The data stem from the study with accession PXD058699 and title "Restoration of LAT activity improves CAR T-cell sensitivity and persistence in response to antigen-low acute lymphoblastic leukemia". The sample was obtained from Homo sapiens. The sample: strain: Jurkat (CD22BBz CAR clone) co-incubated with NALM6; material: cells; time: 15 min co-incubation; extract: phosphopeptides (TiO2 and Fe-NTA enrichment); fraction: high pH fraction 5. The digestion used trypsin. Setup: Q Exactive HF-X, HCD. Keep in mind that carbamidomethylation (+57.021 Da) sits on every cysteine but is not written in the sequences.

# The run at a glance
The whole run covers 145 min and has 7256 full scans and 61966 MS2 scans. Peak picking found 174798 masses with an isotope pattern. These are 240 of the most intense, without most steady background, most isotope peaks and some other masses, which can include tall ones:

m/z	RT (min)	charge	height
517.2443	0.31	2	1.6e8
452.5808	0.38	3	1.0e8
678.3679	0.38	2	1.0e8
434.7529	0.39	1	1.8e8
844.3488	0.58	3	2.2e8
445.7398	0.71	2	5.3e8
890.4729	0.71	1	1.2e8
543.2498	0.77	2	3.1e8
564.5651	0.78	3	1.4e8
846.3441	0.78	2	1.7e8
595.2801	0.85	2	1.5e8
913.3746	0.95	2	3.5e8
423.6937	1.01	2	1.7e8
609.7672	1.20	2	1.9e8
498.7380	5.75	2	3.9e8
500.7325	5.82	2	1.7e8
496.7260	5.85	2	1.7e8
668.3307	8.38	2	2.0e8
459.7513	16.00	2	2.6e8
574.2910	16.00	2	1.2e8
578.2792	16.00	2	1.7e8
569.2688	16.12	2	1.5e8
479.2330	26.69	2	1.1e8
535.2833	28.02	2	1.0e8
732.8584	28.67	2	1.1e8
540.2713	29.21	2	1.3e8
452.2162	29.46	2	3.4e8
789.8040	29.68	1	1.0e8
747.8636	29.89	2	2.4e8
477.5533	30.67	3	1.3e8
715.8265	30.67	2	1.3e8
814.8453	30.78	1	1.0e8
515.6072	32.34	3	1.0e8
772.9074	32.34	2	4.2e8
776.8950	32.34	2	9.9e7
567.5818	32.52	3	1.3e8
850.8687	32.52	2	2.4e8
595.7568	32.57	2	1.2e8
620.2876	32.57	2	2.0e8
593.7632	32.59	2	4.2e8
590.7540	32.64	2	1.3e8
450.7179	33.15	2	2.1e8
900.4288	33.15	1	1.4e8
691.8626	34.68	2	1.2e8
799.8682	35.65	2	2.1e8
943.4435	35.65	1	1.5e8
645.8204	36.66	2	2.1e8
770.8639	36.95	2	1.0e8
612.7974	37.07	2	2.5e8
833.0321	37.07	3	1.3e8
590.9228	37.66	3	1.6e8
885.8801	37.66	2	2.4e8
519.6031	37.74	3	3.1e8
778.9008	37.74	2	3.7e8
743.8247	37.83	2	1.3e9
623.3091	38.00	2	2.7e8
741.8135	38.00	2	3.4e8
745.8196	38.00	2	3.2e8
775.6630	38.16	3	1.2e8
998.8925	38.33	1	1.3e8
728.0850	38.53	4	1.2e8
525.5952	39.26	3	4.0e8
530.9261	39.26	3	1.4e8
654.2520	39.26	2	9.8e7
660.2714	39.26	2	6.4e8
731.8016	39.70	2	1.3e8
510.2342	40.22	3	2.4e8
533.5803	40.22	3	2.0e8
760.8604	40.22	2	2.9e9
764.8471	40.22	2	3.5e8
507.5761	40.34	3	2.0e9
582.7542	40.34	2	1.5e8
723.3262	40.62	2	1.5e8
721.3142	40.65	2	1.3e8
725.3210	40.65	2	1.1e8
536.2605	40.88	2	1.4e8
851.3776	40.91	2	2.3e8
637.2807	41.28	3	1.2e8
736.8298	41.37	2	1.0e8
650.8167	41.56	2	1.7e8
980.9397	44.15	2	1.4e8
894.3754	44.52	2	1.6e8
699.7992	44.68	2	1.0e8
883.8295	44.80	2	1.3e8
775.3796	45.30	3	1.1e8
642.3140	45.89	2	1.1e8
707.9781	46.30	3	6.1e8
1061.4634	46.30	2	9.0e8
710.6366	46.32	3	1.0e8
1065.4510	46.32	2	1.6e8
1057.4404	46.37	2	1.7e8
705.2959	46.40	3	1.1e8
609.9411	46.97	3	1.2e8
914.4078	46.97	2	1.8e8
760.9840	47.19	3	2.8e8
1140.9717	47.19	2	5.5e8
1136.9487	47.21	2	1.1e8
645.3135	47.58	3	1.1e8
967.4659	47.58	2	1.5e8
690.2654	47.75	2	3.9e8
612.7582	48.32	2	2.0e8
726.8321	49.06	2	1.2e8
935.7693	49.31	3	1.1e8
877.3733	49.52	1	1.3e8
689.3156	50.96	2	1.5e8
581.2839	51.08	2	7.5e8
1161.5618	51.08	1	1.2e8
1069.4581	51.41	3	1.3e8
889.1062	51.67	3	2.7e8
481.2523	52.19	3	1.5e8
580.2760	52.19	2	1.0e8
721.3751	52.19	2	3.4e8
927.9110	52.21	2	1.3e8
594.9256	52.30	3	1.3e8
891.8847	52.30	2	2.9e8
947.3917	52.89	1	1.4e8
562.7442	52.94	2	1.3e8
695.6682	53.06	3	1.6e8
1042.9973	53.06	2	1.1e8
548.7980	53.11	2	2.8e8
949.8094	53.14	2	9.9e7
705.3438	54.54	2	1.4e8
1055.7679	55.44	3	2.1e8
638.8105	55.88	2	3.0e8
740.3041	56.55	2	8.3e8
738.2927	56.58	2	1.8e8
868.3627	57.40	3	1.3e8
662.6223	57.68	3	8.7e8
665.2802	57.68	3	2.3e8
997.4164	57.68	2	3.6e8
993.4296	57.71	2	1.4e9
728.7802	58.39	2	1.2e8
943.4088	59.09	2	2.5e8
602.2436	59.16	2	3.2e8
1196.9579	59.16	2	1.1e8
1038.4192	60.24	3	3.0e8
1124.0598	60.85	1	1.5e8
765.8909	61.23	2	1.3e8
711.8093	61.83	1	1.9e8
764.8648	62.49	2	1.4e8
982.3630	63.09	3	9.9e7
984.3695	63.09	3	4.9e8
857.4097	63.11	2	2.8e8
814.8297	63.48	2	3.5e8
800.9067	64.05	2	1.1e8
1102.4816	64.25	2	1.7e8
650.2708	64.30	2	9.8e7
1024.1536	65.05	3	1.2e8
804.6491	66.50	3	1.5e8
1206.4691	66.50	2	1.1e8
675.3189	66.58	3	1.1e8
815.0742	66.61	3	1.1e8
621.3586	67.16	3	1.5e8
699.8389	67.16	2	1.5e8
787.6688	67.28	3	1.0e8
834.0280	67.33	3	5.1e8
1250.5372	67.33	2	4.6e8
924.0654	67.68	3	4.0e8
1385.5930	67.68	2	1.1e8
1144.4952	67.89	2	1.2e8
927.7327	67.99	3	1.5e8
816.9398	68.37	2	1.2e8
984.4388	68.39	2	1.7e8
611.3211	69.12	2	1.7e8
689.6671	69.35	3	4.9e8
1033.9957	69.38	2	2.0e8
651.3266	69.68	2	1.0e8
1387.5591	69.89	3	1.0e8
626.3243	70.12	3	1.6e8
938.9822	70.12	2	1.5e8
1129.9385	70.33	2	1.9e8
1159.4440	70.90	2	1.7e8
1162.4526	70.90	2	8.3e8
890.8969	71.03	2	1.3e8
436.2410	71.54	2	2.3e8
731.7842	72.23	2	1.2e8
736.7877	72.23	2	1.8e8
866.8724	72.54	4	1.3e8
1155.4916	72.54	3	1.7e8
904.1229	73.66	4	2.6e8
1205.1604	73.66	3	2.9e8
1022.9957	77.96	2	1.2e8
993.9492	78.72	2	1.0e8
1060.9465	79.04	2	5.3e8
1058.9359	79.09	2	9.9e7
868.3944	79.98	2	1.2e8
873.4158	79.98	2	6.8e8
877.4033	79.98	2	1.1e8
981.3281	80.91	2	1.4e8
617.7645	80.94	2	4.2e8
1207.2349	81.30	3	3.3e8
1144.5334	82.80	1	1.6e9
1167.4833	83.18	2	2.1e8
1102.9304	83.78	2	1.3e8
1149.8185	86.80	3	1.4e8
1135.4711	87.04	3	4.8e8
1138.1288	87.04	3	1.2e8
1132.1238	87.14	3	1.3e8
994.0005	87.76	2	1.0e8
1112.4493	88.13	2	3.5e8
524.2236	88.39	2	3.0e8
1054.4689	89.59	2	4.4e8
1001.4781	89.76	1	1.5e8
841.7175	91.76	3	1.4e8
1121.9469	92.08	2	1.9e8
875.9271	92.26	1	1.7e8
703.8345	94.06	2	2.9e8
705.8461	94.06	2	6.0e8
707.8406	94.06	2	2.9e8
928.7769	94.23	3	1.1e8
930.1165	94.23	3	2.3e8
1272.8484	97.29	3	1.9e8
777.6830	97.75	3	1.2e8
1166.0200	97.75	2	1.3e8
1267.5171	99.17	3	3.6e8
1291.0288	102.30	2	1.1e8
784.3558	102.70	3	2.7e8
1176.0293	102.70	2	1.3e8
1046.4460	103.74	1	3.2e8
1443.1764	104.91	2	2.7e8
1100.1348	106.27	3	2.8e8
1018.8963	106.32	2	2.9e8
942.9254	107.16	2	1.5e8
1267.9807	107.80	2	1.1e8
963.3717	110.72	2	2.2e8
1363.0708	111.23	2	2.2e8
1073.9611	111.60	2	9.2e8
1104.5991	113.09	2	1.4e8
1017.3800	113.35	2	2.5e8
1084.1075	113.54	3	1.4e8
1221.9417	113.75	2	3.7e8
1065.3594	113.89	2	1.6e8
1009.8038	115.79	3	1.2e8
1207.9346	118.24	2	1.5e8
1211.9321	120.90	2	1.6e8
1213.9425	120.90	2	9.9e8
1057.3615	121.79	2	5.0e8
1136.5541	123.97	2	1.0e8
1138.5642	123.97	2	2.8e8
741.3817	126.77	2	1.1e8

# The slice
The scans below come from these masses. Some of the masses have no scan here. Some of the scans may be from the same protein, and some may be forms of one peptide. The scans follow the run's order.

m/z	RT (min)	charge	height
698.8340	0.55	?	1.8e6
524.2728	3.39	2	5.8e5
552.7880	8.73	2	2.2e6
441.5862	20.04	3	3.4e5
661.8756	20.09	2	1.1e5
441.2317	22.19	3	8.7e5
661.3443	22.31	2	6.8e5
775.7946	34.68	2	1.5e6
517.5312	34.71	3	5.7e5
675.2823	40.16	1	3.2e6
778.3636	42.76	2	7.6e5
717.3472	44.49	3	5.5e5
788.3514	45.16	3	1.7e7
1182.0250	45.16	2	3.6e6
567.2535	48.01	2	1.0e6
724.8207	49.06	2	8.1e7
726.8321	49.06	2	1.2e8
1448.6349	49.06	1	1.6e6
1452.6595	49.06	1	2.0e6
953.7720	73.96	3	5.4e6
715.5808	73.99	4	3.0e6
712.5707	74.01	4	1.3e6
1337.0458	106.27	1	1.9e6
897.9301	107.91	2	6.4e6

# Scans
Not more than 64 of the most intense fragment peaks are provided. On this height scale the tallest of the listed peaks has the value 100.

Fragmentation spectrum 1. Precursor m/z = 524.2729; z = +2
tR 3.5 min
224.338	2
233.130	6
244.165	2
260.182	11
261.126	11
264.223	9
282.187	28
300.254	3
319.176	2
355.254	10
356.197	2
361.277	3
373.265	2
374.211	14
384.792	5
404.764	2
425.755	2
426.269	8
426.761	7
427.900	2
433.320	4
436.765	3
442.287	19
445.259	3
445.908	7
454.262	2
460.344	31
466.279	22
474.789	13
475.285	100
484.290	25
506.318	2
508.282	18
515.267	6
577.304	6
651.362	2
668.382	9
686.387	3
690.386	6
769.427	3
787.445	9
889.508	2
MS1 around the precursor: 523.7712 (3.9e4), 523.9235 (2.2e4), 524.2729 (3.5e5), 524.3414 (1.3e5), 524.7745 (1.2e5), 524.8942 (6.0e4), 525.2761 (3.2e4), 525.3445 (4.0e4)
Labelled peaks:
282.187  y2
508.282  y4
260.182  b2
373.265  b3
577.304  y5-H3PO4
690.386  y6-H3PO4
787.445  y7-H3PO4
355.254  b3-H2O
442.287  b4-H3PO4
668.382  b6-H3PO4
769.427  b7-H3PO4
475.285  parent-H3PO4 2+
515.267  parent-H2O 2+
Top hit: R(+6)PLS(ph)PETR(+6) (confidence 0.99)

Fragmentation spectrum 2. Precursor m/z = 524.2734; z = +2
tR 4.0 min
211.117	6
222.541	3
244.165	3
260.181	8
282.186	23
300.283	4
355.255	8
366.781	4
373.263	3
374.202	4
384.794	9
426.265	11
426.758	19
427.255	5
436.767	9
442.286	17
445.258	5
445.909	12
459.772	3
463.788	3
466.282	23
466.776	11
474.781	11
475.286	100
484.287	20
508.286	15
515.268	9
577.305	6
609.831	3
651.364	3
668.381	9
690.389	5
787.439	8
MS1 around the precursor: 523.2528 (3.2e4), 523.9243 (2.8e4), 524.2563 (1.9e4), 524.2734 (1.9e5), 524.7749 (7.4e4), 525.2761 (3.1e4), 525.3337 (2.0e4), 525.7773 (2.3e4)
The same precursor as scan 1 and at about the same time. The peaks in common include that scan's b2, b3, y2 and y4.
Labelled peaks:
282.186  y2
508.286  y4
260.181  b2
373.263  b3
577.305  y5-H3PO4
690.389  y6-H3PO4
787.439  y7-H3PO4
355.255  b3-H2O
442.286  b4-H3PO4
668.381  b6-H3PO4
475.286  parent-H3PO4 2+
515.268  parent-H2O 2+
Top hit: R(+6)PLS(ph)PETR(+6) (confidence 0.99)

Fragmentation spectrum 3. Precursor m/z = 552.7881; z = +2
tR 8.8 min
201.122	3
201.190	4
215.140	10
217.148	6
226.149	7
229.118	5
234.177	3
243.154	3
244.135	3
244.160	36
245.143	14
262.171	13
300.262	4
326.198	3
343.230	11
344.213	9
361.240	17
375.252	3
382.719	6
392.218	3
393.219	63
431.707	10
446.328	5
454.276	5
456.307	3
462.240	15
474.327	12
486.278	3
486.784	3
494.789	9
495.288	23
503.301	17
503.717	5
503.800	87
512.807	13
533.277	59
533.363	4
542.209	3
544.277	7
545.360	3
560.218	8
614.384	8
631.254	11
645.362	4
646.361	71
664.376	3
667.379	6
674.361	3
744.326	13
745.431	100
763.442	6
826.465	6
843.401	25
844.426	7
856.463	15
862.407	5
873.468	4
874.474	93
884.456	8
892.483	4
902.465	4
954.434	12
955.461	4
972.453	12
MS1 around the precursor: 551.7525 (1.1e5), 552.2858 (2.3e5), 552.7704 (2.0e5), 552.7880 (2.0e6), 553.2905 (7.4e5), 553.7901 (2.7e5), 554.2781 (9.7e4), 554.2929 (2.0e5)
Labelled peaks:
393.219  y3
560.218  y4
631.254  y5
843.401  y7
972.453  y8
262.171  b2
361.240  b3
474.327  b4
545.360  b5
462.240  y4-H3PO4
542.209  y4-H2O
533.277  y5-H3PO4
646.361  y6-H3PO4
745.431  y7-H3PO4
874.474  y8-H3PO4
954.434  y8-H2O
244.160  b2-H2O
245.143  b2-NH3
343.230  b3-H2O
344.213  b3-NH3
456.307  b4-H2O
614.384  b6-H3PO4
826.465  b8-H3PO4
234.177  a2
446.328  a4
503.800  parent-H3PO4 2+
544.277  parent-NH3 2+
201.122  internal-EV-CO
229.118  internal-EV
Top hit: K(+4)EVLAS(ph)PDR(+6) (confidence 0.99)

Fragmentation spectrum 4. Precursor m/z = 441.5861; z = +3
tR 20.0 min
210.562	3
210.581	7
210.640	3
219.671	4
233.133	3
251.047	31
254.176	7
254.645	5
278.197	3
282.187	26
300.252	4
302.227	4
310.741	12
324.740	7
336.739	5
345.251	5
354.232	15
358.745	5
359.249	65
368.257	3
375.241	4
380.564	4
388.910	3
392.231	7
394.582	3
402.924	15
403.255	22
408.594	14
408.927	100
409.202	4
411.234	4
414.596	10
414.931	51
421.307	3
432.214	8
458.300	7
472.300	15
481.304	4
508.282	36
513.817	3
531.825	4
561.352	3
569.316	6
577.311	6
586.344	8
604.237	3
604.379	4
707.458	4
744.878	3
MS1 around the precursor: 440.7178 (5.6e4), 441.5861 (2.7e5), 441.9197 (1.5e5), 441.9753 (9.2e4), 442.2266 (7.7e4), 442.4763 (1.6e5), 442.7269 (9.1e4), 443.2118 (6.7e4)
Labelled peaks:
282.187  y2
411.234  y3
508.282  y4
254.645  y4 2+
219.671  b3 2+
324.740  b5 2+
577.311  y5-H3PO4
421.307  b3-NH3
359.249  b6-H3PO4 2+
472.300  b8-H3PO4 2+
408.927  parent-H3PO4 3+
604.237  internal-PLS(ph)PE
Top hit: LR(+6)R(+6)PLS(ph)PETR(+6) (confidence 0.99)

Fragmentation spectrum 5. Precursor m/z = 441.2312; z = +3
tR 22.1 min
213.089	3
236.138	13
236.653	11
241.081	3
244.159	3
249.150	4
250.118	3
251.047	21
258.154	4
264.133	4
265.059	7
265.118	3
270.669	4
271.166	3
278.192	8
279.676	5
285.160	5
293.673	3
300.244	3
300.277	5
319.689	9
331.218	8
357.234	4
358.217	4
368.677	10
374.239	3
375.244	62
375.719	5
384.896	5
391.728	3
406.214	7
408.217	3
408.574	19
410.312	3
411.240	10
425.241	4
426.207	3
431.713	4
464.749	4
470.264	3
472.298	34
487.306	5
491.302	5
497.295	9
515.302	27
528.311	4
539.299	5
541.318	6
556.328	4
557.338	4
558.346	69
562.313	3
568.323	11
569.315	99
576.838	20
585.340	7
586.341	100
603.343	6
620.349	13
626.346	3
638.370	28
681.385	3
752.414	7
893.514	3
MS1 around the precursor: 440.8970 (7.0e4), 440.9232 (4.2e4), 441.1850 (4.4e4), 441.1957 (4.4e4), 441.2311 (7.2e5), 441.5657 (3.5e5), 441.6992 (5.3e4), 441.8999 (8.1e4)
Labelled peaks:
278.192  y2
375.244  y3
472.298  y4
236.653  y4 2+
368.677  y6 2+
331.218  b3
515.302  b5
258.154  b5 2+
586.341  b6
293.673  b6 2+
357.234  y3-H2O
358.217  y3-NH3
541.318  y5-H3PO4
271.166  y5-H3PO4 2+
638.370  y6-H3PO4
319.689  y6-H3PO4 2+
528.311  y10-H3PO4 2+
576.838  y11-H3PO4 2+
411.240  b4-NH3
497.295  b5-H2O
249.150  b5-H2O 2+
569.315  b6-NH3
285.160  b6-NH3 2+
752.414  b8-H3PO4
425.241  b9-H3PO4 2+
487.306  a5
558.346  a6
408.574  parent-H3PO4 3+
265.059  internal-PS(ph)
Top hit: APR(+6)PSAPS(ph)PPPR(+6) (confidence 0.99)

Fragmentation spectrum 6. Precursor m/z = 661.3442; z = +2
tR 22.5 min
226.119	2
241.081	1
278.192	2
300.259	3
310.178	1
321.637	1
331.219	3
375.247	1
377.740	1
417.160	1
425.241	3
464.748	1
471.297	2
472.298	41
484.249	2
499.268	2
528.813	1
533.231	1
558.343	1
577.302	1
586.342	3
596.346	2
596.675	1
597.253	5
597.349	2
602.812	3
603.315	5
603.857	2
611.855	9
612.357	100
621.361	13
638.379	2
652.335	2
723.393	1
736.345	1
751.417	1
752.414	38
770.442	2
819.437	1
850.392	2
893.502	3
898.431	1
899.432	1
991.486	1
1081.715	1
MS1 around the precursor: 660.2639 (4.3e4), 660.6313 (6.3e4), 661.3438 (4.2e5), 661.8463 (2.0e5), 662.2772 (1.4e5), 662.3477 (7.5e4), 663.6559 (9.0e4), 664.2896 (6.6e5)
Same neutral mass as scan 5, in a different charge state and at about the same time. The peaks in common include that scan's b3, b6, y2, y3 and y4.
Labelled peaks:
278.192  y2
375.247  y3
472.298  y4
736.345  y6
577.302  y10 2+
331.219  b3
586.342  b6
850.392  b8
638.379  y6-H3PO4
893.502  y9-H3PO4
752.414  b8-H3PO4
425.241  b9-H3PO4 2+
558.343  a6
612.357  parent-H3PO4 2+
652.335  parent-H2O 2+
Top hit: APR(+6)PSAPS(ph)PPPR(+6) (confidence 0.99)

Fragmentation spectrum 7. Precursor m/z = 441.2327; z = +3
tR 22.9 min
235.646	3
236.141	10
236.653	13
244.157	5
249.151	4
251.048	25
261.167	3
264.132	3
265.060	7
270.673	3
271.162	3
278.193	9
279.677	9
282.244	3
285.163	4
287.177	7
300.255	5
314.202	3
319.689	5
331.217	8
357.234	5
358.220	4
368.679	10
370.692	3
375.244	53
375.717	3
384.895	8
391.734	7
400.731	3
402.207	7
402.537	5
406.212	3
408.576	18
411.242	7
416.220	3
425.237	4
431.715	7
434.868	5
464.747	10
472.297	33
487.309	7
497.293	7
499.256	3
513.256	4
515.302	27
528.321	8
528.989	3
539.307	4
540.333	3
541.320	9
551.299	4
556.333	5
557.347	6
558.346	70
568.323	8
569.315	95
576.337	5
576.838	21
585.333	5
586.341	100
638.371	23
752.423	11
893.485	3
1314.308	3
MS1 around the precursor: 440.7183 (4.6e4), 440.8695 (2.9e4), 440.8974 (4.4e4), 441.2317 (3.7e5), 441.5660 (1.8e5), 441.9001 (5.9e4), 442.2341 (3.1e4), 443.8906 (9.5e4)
Same neutral mass as scan 6, at another charge and at about the same time. The peaks in common include scan 6's b3, b6, y2, y3 and y4.
Labelled peaks:
278.193  y2
375.244  y3
472.297  y4
236.653  y4 2+
368.679  y6 2+
331.217  b3
515.302  b5
586.341  b6
261.167  y2-NH3
357.234  y3-H2O
358.220  y3-NH3
541.320  y5-H3PO4
271.162  y5-H3PO4 2+
638.371  y6-H3PO4
319.689  y6-H3PO4 2+
893.485  y9-H3PO4
576.838  y11-H3PO4 2+
411.242  b4-NH3
497.293  b5-H2O
249.151  b5-H2O 2+
569.315  b6-NH3
285.163  b6-NH3 2+
425.237  b9-H3PO4 2+
487.309  a5
558.346  a6
408.576  parent-H3PO4 3+
265.060  internal-PS(ph)
Top hit: APR(+6)PSAPS(ph)PPPR(+6) (confidence 0.99)

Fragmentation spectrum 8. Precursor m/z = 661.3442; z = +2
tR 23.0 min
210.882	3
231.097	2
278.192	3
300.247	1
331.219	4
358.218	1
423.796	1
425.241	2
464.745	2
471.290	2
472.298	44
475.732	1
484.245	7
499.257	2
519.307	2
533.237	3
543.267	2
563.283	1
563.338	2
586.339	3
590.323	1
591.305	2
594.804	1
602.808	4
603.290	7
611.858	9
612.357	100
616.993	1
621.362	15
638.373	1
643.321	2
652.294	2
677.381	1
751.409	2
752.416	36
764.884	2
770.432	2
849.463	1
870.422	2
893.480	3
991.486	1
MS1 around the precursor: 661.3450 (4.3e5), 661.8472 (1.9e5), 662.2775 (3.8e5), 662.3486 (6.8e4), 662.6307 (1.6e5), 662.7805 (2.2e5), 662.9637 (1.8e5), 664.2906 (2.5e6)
Same precursor as scan 6 and at about the same time. Recurring here: that scan's b3, b6, y2 and y4.
Labelled peaks:
278.192  y2
472.298  y4
991.486  y9
331.219  b3
586.339  b6
358.218  y3-NH3
638.373  y6-H3PO4
752.416  b8-H3PO4
849.463  b9-H3PO4
425.241  b9-H3PO4 2+
612.357  parent-H3PO4 2+
Top hit: APR(+6)PSAPS(ph)PPPR(+6) (confidence 0.70)

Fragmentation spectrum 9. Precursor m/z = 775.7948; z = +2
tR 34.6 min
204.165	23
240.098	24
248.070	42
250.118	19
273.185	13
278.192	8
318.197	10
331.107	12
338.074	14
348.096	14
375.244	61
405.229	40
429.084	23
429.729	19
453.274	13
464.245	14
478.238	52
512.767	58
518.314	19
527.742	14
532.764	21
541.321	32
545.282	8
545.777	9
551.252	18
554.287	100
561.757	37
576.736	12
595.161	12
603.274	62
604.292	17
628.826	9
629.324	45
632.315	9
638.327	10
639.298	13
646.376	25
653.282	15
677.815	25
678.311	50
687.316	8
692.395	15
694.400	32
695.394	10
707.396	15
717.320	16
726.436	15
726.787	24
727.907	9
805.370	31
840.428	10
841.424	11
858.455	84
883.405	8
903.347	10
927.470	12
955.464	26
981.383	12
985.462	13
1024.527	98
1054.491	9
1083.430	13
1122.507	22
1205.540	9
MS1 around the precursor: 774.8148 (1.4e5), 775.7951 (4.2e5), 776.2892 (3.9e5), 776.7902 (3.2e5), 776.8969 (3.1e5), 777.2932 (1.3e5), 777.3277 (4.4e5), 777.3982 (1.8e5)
Labelled peaks:
318.197  y2
405.229  y3
518.314  y4
646.376  y5
858.455  y7
429.729  y7 2+
1122.507  y9
561.757  y9 2+
248.070  b2
429.084  b3
841.424  y7-NH3
927.470  y8-H3PO4
464.245  y8-H3PO4 2+
1024.527  y9-H3PO4
512.767  y9-H3PO4 2+
1205.540  y10-H3PO4
603.274  y10-H3PO4 2+
331.107  b3-H3PO4
595.161  b5-H3PO4
Top hit: SCT(ph)PS(ph)PDQISHR(+6) (confidence 0.99)

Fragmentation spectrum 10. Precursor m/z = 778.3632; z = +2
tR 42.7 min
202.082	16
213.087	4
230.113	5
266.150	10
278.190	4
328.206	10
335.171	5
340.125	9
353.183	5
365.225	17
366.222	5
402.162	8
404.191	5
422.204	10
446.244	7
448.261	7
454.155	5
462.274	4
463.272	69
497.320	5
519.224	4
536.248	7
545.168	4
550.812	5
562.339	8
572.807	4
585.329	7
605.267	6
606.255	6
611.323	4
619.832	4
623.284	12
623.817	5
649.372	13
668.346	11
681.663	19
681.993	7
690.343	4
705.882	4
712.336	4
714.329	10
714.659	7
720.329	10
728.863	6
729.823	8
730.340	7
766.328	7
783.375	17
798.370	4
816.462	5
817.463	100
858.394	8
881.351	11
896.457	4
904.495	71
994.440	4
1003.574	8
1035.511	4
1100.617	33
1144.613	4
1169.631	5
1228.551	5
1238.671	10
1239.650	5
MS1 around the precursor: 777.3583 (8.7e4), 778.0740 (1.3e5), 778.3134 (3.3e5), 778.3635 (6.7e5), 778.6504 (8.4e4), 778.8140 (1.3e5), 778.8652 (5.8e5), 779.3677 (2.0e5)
Labelled peaks:
366.222  y3
463.272  y4
562.339  y5
649.372  y6
817.463  y8
904.495  y9
1100.617  y11
550.812  y11 2+
202.082  b2
446.244  y4-NH3
1169.631  y12-H3PO4
585.329  y12-H3PO4 2+
712.336  y14-H2O 2+
Top hit: NSSS(ph)PVSPASVPGQR(+6) (confidence 0.95)

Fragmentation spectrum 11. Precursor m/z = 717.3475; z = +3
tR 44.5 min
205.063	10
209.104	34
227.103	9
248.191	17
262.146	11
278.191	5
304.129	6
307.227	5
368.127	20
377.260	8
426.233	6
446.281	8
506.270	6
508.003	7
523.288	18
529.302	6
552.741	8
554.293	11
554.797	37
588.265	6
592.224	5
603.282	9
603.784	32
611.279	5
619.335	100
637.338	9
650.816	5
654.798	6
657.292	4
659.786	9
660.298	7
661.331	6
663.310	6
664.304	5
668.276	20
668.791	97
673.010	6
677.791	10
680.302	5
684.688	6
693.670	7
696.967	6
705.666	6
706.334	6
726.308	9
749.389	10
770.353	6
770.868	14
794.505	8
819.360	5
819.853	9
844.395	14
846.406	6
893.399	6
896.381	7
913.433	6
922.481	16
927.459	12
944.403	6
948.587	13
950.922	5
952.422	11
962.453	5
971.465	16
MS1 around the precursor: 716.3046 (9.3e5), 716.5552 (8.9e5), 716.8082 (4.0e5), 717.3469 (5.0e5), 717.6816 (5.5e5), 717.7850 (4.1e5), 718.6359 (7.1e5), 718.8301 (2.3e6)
Labelled peaks:
307.227  y3
794.505  y8
948.587  y10
971.465  y18 2+
693.670  y19 3+
209.104  b2
950.922  b18 2+
922.481  y18-H3PO4 2+
962.453  y18-H2O 2+
552.741  b10-H3PO4 2+
684.688  parent-H3PO4 3+
Top hit: AHGCFQDGR(+6)S(ph)PGPPPPVGVK(+4) (confidence 0.65)

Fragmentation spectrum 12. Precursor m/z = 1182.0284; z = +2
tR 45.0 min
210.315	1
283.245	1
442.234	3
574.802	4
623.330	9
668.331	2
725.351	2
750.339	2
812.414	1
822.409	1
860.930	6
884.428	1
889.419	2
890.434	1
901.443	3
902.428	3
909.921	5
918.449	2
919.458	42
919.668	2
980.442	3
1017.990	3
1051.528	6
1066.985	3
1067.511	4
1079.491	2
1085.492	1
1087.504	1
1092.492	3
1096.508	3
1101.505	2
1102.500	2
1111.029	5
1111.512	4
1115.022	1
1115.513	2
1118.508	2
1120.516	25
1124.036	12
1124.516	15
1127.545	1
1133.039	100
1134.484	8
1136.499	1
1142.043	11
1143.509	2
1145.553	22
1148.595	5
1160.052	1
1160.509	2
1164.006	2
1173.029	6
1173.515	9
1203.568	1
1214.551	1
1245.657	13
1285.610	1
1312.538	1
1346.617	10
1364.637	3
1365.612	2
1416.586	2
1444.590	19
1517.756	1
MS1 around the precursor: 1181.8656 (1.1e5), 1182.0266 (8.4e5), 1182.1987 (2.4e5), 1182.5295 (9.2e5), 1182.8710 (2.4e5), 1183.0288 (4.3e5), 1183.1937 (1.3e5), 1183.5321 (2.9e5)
Labelled peaks:
442.234  y4
668.331  y6
725.351  y7
822.409  y8
919.458  y9
1145.553  y11
1312.538  y12
909.921  y16 2+
1066.985  y19 2+
980.442  b8
1444.590  b12
901.443  y9-H2O
902.428  y9-NH3
1127.545  y11-H2O
1285.610  y13-H3PO4
860.930  y16-H3PO4 2+
918.449  y17-H3PO4 2+
1017.990  y19-H3PO4 2+
1120.516  b10-H3PO4
1346.617  b12-H3PO4
1416.586  a12
1133.039  parent-H3PO4 2+
1173.029  parent-H2O 2+
1173.515  parent-NH3 2+
Top hit: TEAQDLCR(+6)AS(ph)PEPPGPESSSR(+6) (confidence 0.99)

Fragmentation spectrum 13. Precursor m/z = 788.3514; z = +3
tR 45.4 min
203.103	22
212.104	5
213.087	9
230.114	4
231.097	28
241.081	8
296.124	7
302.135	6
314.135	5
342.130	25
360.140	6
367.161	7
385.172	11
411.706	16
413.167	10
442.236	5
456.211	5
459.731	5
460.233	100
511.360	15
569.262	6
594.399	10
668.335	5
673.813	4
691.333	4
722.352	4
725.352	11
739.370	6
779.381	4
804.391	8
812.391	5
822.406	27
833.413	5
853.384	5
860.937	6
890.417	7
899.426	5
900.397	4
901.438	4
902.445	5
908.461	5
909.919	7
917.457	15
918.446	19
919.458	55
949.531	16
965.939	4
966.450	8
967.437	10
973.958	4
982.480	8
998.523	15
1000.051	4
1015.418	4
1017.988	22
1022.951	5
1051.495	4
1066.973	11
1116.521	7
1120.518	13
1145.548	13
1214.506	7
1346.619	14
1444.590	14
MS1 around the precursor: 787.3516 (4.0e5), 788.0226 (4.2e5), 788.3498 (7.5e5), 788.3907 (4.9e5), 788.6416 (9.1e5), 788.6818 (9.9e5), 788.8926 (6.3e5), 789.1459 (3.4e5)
Same neutral mass as scan 12, in a different charge state and at about the same time. Shared peaks include that scan's y4, y6, y7, y8, y9, y11, y16 2+ and y19 2+.
Labelled peaks:
442.236  y4
668.335  y6
725.352  y7
822.406  y8
411.706  y8 2+
919.458  y9
460.233  y9 2+
1145.548  y11
909.919  y16 2+
967.437  y17 2+
1066.973  y19 2+
231.097  b2
302.135  b3
1051.495  b9
1444.590  b12
804.391  y8-H2O
918.446  y17-H3PO4 2+
982.480  y18-H3PO4 2+
1022.951  y18-NH3 2+
1017.988  y19-H3PO4 2+
213.087  b2-H2O
413.167  b4-NH3
1120.518  b10-H3PO4
1346.619  b12-H3PO4
673.813  b12-H3PO4 2+
203.103  a2
296.124  internal-PES-H2O
314.135  internal-PES
Top hit: TEAQDLCR(+6)AS(ph)PEPPGPESSSR(+6) (confidence 0.99)

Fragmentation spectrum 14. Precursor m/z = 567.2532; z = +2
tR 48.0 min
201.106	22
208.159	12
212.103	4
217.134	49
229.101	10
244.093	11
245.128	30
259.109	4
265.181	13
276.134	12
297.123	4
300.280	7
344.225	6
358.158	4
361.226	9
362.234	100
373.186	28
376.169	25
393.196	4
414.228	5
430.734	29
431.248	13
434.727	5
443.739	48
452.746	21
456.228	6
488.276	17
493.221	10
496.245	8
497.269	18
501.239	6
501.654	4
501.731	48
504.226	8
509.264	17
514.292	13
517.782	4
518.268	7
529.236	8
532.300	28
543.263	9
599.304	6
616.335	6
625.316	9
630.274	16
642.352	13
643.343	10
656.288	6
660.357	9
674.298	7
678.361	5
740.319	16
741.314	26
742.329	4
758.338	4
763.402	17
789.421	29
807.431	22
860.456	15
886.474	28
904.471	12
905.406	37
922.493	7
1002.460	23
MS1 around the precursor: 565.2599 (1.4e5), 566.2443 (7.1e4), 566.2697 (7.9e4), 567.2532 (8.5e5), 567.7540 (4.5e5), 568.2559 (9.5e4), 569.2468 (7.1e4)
Labelled peaks:
208.159  y2
265.181  y3
362.234  y4
529.236  y5
630.274  y6
758.338  y7
905.406  y8
1002.460  y9
501.731  y9 2+
229.101  b2
376.169  b3
504.226  b4
344.225  y4-H2O
532.300  y6-H3PO4
660.357  y7-H3PO4
741.314  y7-NH3
807.431  y8-H3PO4
452.746  y9-H3PO4 2+
493.221  y9-NH3 2+
358.158  b3-H2O
674.298  b6-H3PO4
201.106  a2
518.268  parent-H3PO4 2+
212.103  internal-PGG
217.134  internal-PF-CO
245.128  internal-PF
276.134  internal-FQ
373.186  internal-PFQ
Top hit: MPFQTS(ph)PGGK(+4) (confidence 0.98)

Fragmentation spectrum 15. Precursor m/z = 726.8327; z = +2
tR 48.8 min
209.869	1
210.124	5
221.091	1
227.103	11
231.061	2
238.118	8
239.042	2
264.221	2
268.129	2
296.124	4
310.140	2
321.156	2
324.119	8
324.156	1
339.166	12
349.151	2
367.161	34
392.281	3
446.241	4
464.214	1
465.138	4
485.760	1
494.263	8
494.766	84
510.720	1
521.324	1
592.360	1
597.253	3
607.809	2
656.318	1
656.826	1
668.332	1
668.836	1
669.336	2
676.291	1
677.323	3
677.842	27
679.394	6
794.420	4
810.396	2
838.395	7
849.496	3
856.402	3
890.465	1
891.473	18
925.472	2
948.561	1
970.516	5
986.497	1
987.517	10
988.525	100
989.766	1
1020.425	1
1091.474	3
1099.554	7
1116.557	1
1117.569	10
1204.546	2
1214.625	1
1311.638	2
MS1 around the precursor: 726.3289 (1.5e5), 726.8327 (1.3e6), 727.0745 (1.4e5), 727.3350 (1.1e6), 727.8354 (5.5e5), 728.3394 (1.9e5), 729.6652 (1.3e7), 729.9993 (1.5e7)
Labelled peaks:
264.221  y2
392.281  y4
521.324  y5
592.360  y6
679.394  y7
794.420  y8
891.473  y9
446.241  y9 2+
988.525  y10
494.766  y10 2+
1117.569  y11
1214.625  y12
607.809  y12 2+
239.042  b2
465.138  b4
970.516  y10-H2O
485.760  y10-H2O 2+
1099.554  y11-H2O
238.118  b3-H3PO4
367.161  b4-H3PO4
464.214  b5-H3PO4
676.291  b7-H3PO4
1020.425  b11-H3PO4
1091.474  b12-H3PO4
1204.546  b13-H3PO4
677.842  parent-H3PO4 2+
227.103  internal-PE
310.140  internal-PPD
324.156  internal-PEP
597.253  internal-PPDSAE
Top hit: AS(ph)PEPPDSAEGALK(+4) (confidence 0.99)

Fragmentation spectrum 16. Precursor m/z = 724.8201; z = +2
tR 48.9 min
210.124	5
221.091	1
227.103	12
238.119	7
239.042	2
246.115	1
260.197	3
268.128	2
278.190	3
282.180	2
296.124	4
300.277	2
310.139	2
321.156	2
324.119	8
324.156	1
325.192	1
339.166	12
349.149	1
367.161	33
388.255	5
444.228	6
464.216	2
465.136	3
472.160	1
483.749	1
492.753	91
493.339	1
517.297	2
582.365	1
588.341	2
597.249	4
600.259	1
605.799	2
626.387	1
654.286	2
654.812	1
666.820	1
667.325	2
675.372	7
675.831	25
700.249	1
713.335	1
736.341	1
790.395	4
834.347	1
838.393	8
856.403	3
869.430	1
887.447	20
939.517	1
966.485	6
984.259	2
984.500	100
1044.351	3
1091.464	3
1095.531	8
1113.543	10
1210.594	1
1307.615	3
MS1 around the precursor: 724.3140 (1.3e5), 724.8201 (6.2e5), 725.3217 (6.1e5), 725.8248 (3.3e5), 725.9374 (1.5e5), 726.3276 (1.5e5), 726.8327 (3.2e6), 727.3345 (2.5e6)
Relative to scan 15, the neutral mass is about 4.03 Da lighter. Recurring here: that scan's b2 and b4. Shifted by that mass: scan 15's y2 to 260.197, y4 to 388.255, y5 to 517.297, y6 to 588.341, y7 to 675.372.
Labelled peaks:
260.197  y2
388.255  y4
517.297  y5
588.341  y6
675.372  y7
790.395  y8
887.447  y9
444.228  y9 2+
984.500  y10
492.753  y10 2+
1113.543  y11
1210.594  y12
605.799  y12 2+
239.042  b2
465.136  b4
869.430  y9-H2O
966.485  y10-H2O
483.749  y10-H2O 2+
1095.531  y11-H2O
238.119  b3-H3PO4
367.161  b4-H3PO4
464.216  b5-H3PO4
1091.464  b12-H3PO4
675.831  parent-H3PO4 2+
227.103  internal-PE
310.139  internal-PPD
324.156  internal-PEP
597.249  internal-PPDSAE
Top hit: AS(ph)PEPPDSAEGALK (confidence 0.99)

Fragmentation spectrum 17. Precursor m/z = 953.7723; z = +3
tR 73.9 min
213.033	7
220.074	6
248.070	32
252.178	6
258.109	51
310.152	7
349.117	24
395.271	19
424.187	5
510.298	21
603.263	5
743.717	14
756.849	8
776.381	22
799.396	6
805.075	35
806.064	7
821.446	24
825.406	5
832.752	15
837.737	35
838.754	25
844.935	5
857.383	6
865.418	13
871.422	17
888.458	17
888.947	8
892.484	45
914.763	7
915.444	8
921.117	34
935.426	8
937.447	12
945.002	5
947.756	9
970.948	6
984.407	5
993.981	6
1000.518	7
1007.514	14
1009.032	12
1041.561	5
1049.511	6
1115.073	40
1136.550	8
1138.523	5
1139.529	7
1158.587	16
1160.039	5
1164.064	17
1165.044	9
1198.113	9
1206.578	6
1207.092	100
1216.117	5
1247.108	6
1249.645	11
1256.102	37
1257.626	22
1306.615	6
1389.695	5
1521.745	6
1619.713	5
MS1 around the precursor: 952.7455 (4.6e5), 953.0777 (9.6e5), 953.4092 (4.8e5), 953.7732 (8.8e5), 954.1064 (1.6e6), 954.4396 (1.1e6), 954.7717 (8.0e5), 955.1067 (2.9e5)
Labelled peaks:
395.271  y3
510.298  y4
821.446  y7
892.484  y8
1007.514  y9
1136.550  y10
1249.645  y11
825.406  y14 2+
937.447  y16 2+
993.981  y17 2+
1164.064  y20 2+
1256.102  y22 2+
837.737  y22 3+
1306.615  y23 2+
871.422  y23 3+
248.070  b2
349.117  b3
984.407  b17 2+
1389.695  y13-H3PO4
844.935  y15-H3PO4 2+
888.458  y16-H3PO4 2+
945.002  y17-H3PO4 2+
1009.032  y18-H3PO4 2+
1049.511  y18-NH3 2+
1115.073  y20-H3PO4 2+
1158.587  y21-H3PO4 2+
1247.108  y22-H2O 2+
1257.626  y23-H3PO4 2+
756.849  b14-H3PO4 2+
935.426  b17-H3PO4 2+
970.948  b18-H3PO4 2+
220.074  a2
921.117  parent-H3PO4 3+
947.756  parent-H2O 3+
Top hit: SCTPSPDQISHR(+6)AS(ph)LEDAPVDDLTR(+6) (confidence 0.98)

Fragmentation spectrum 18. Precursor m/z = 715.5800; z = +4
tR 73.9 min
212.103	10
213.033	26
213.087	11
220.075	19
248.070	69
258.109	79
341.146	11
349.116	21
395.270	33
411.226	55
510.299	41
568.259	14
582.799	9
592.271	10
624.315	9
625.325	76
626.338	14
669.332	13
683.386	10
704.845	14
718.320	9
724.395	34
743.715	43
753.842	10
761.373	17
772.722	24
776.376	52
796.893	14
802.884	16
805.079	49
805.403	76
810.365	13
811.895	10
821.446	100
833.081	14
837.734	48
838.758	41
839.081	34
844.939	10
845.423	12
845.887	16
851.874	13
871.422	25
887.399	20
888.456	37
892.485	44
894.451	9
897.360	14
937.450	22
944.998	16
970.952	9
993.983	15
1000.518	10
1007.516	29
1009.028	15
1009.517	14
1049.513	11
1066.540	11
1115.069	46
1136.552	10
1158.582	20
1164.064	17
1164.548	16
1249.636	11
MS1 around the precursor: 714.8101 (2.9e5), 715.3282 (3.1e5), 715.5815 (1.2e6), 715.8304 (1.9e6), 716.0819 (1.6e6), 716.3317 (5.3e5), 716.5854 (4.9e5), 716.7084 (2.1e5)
The same neutral mass as scan 17, at another charge and at about the same time. Recurring here: that scan's y9, y10, y11, y16 2+, y17 2+, y20 2+, y22 3+ and y23 3+.
Labelled peaks:
395.270  y3
510.299  y4
625.325  y5
724.395  y6
821.446  y7
411.226  y7 2+
892.485  y8
1007.516  y9
1136.552  y10
1249.636  y11
937.450  y16 2+
993.983  y17 2+
1164.064  y20 2+
776.376  y20 3+
837.734  y22 3+
871.422  y23 3+
248.070  b2
349.116  b3
844.939  y15-H3PO4 2+
888.456  y16-H3PO4 2+
944.998  y17-H3PO4 2+
1009.028  y18-H3PO4 2+
1049.513  y18-NH3 2+
1066.540  y19-H3PO4 2+
1115.069  y20-H3PO4 2+
1158.582  y21-H3PO4 2+
970.952  b18-H3PO4 2+
220.075  a2
213.087  internal-PD
341.146  internal-PDQ
Top hit: SCTPSPDQISHR(+6)AS(ph)LEDAPVDDLTR(+6) (confidence 0.85) or SCTPSPDQIS(ph)HR(+6)ASLEDAPVDDLTR(+6) (confidence 0.15)

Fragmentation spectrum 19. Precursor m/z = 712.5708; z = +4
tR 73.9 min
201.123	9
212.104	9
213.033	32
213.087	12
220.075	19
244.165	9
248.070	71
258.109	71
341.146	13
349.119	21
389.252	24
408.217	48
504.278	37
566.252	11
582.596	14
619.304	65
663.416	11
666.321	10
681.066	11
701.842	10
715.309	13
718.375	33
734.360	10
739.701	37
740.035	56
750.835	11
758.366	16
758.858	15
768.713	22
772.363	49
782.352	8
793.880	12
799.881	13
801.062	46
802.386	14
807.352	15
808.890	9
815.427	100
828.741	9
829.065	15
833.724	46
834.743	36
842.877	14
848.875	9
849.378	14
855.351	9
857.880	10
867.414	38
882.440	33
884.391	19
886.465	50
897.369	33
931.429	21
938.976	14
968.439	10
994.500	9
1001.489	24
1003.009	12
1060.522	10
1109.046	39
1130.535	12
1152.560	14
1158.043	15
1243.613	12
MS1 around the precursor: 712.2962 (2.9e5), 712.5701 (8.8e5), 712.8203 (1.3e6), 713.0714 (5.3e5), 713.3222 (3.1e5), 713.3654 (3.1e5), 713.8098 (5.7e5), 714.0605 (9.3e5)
Relative to scan 18, this peptide measures about 12.04 Da lighter. The peaks in common include that scan's b2 and b3. Shifted by that mass, divided by the ion's charge: scan 18's y16 2+ to 931.429, y20 2+ to 1158.043, y20 3+ to 772.363, y22 3+ to 833.724, y23 3+ to 867.414.
Labelled peaks:
389.252  y3
504.278  y4
619.304  y5
718.375  y6
815.427  y7
408.217  y7 2+
886.465  y8
1001.489  y9
1130.535  y10
1243.613  y11
931.429  y16 2+
1158.043  y20 2+
772.363  y20 3+
833.724  y22 3+
867.414  y23 3+
248.070  b2
349.119  b3
882.440  y16-H3PO4 2+
938.976  y17-H3PO4 2+
1003.009  y18-H3PO4 2+
1060.522  y19-H3PO4 2+
1109.046  y20-H3PO4 2+
1152.560  y21-H3PO4 2+
220.075  a2
201.123  internal-IS
213.087  internal-PD
341.146  internal-PDQ
Top hit: SCTPSPDQISHRAS(ph)LEDAPVDDLTR (confidence 0.60) or SCTPSPDQIS(ph)HRASLEDAPVDDLTR (confidence 0.35)

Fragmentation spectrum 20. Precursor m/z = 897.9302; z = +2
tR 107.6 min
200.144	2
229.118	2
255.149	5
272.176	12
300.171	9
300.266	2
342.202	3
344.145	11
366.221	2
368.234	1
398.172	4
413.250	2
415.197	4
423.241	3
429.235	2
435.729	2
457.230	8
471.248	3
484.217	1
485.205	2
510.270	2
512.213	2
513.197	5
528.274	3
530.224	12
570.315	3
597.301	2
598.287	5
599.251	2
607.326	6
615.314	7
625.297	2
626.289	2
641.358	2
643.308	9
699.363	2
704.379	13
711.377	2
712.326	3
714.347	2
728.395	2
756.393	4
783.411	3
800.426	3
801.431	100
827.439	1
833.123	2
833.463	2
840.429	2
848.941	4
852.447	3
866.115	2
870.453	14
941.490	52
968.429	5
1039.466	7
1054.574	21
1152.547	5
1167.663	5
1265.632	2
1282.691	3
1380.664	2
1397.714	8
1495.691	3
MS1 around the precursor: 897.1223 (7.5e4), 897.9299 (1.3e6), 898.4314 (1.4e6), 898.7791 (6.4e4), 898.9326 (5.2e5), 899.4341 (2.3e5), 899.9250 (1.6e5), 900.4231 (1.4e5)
Labelled peaks:
366.221  y4
423.241  y5
510.270  y6
607.326  y7
704.379  y8
801.431  y9
968.429  y10
1039.466  y11
1152.547  y12
1265.632  y13
1380.664  y14
1495.691  y15
300.171  b2
415.197  b3
530.224  b4
643.308  b5
756.393  b6
870.453  y10-H3PO4
435.729  y10-H3PO4 2+
941.490  y11-H3PO4
471.248  y11-H3PO4 2+
1054.574  y12-H3PO4
1167.663  y13-H3PO4
1282.691  y14-H3PO4
1397.714  y15-H3PO4
699.363  y15-H3PO4 2+
512.213  b4-H2O
625.297  b5-H2O
272.176  a2
615.314  a5
728.395  a6
848.941  parent-H3PO4 2+
229.118  internal-LD
342.202  internal-DLL
344.145  internal-LDD
457.230  internal-LDDL
Top hit: WLDDLLAS(ph)PPPSGGGAR(+6) (confidence 0.99)

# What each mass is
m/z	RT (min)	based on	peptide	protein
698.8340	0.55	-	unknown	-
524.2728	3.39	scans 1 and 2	R(+6)PLS(ph)PETR(+6)	ARHGAP23
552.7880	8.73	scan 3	K(+4)EVLAS(ph)PDR(+6)	TNKS1BP1
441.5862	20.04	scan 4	LR(+6)R(+6)PLS(ph)PETR(+6)	ARHGAP23
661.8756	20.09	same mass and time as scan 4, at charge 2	LR(+6)R(+6)PLS(ph)PETR(+6)	ARHGAP23
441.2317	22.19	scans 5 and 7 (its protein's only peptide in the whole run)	APR(+6)PSAPS(ph)PPPR(+6)	LYSMD2 (rests on one peptide)
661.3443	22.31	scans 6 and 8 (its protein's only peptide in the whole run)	APR(+6)PSAPS(ph)PPPR(+6)	LYSMD2 (rests on one peptide)
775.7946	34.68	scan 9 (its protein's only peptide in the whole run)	SCT(ph)PS(ph)PDQISHR(+6)	ZC3HAV1 (rests on one peptide)
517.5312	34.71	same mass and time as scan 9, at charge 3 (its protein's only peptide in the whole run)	SCT(ph)PS(ph)PDQISHR(+6)	ZC3HAV1 (rests on one peptide)
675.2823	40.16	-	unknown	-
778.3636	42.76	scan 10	NSSS(ph)PVSPASVPGQR(+6)	IRF2BPL
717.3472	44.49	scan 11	AHGCFQDGR(+6)S(ph)PGPPPPVGVK(+4) (uncertain)	IRF2BPL, if the peptide is right
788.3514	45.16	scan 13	TEAQDLCR(+6)AS(ph)PEPPGPESSSR(+6)	TNKS1BP1
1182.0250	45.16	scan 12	TEAQDLCR(+6)AS(ph)PEPPGPESSSR(+6)	TNKS1BP1
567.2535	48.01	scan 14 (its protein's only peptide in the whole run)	MPFQTS(ph)PGGK(+4)	MECP2 (rests on one peptide)
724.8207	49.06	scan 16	AS(ph)PEPPDSAEGALK	IRF2BPL
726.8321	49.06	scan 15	AS(ph)PEPPDSAEGALK(+4)	IRF2BPL
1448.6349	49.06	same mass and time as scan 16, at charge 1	AS(ph)PEPPDSAEGALK	IRF2BPL
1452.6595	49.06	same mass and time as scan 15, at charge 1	AS(ph)PEPPDSAEGALK(+4)	IRF2BPL
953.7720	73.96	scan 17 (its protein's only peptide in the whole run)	SCTPSPDQISHR(+6)AS(ph)LEDAPVDDLTR(+6)	ZC3HAV1 (rests on one peptide)
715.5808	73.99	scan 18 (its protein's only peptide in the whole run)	SCTPSPDQISHR(+6)AS(ph)LEDAPVDDLTR(+6) (site uncertain)	ZC3HAV1 (rests on one peptide)
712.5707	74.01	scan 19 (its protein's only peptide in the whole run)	SCTPSPDQISHRAS(ph)LEDAPVDDLTR (site uncertain)	ZC3HAV1 (rests on one peptide)
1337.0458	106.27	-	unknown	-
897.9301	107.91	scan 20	WLDDLLAS(ph)PPPSGGGAR(+6)	TNKS1BP1

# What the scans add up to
- Scans 1, 2 and 4: 2 peptides of Rho GTPase-activating protein 23 (ARHGAP23, Q9P227). These scans cover residues 1388-1397 of its 1491 residues.
- Scans 3, 12, 13 and 20: 3 peptides of 182 kDa tankyrase-1-binding protein (TNKS1BP1, Q9C0C2). These scans cover residues 173-181 and 663-700 of its 1729 residues.
- Scans 9, 17, 18 and 19: 2 peptides of Zinc finger CCCH-type antiviral protein 1 (ZC3HAV1, Q7Z2W4). These scans cover residues 271-295 of its 902 residues.
- Scans 10, 15 and 16: 2 peptides of Probable E3 ubiquitin-protein ligase IRF2BPL (IRF2BPL, Q9H1B7). These scans cover residues 546-559 and 656-670 of its 796 residues. Scan 11 may belong here too.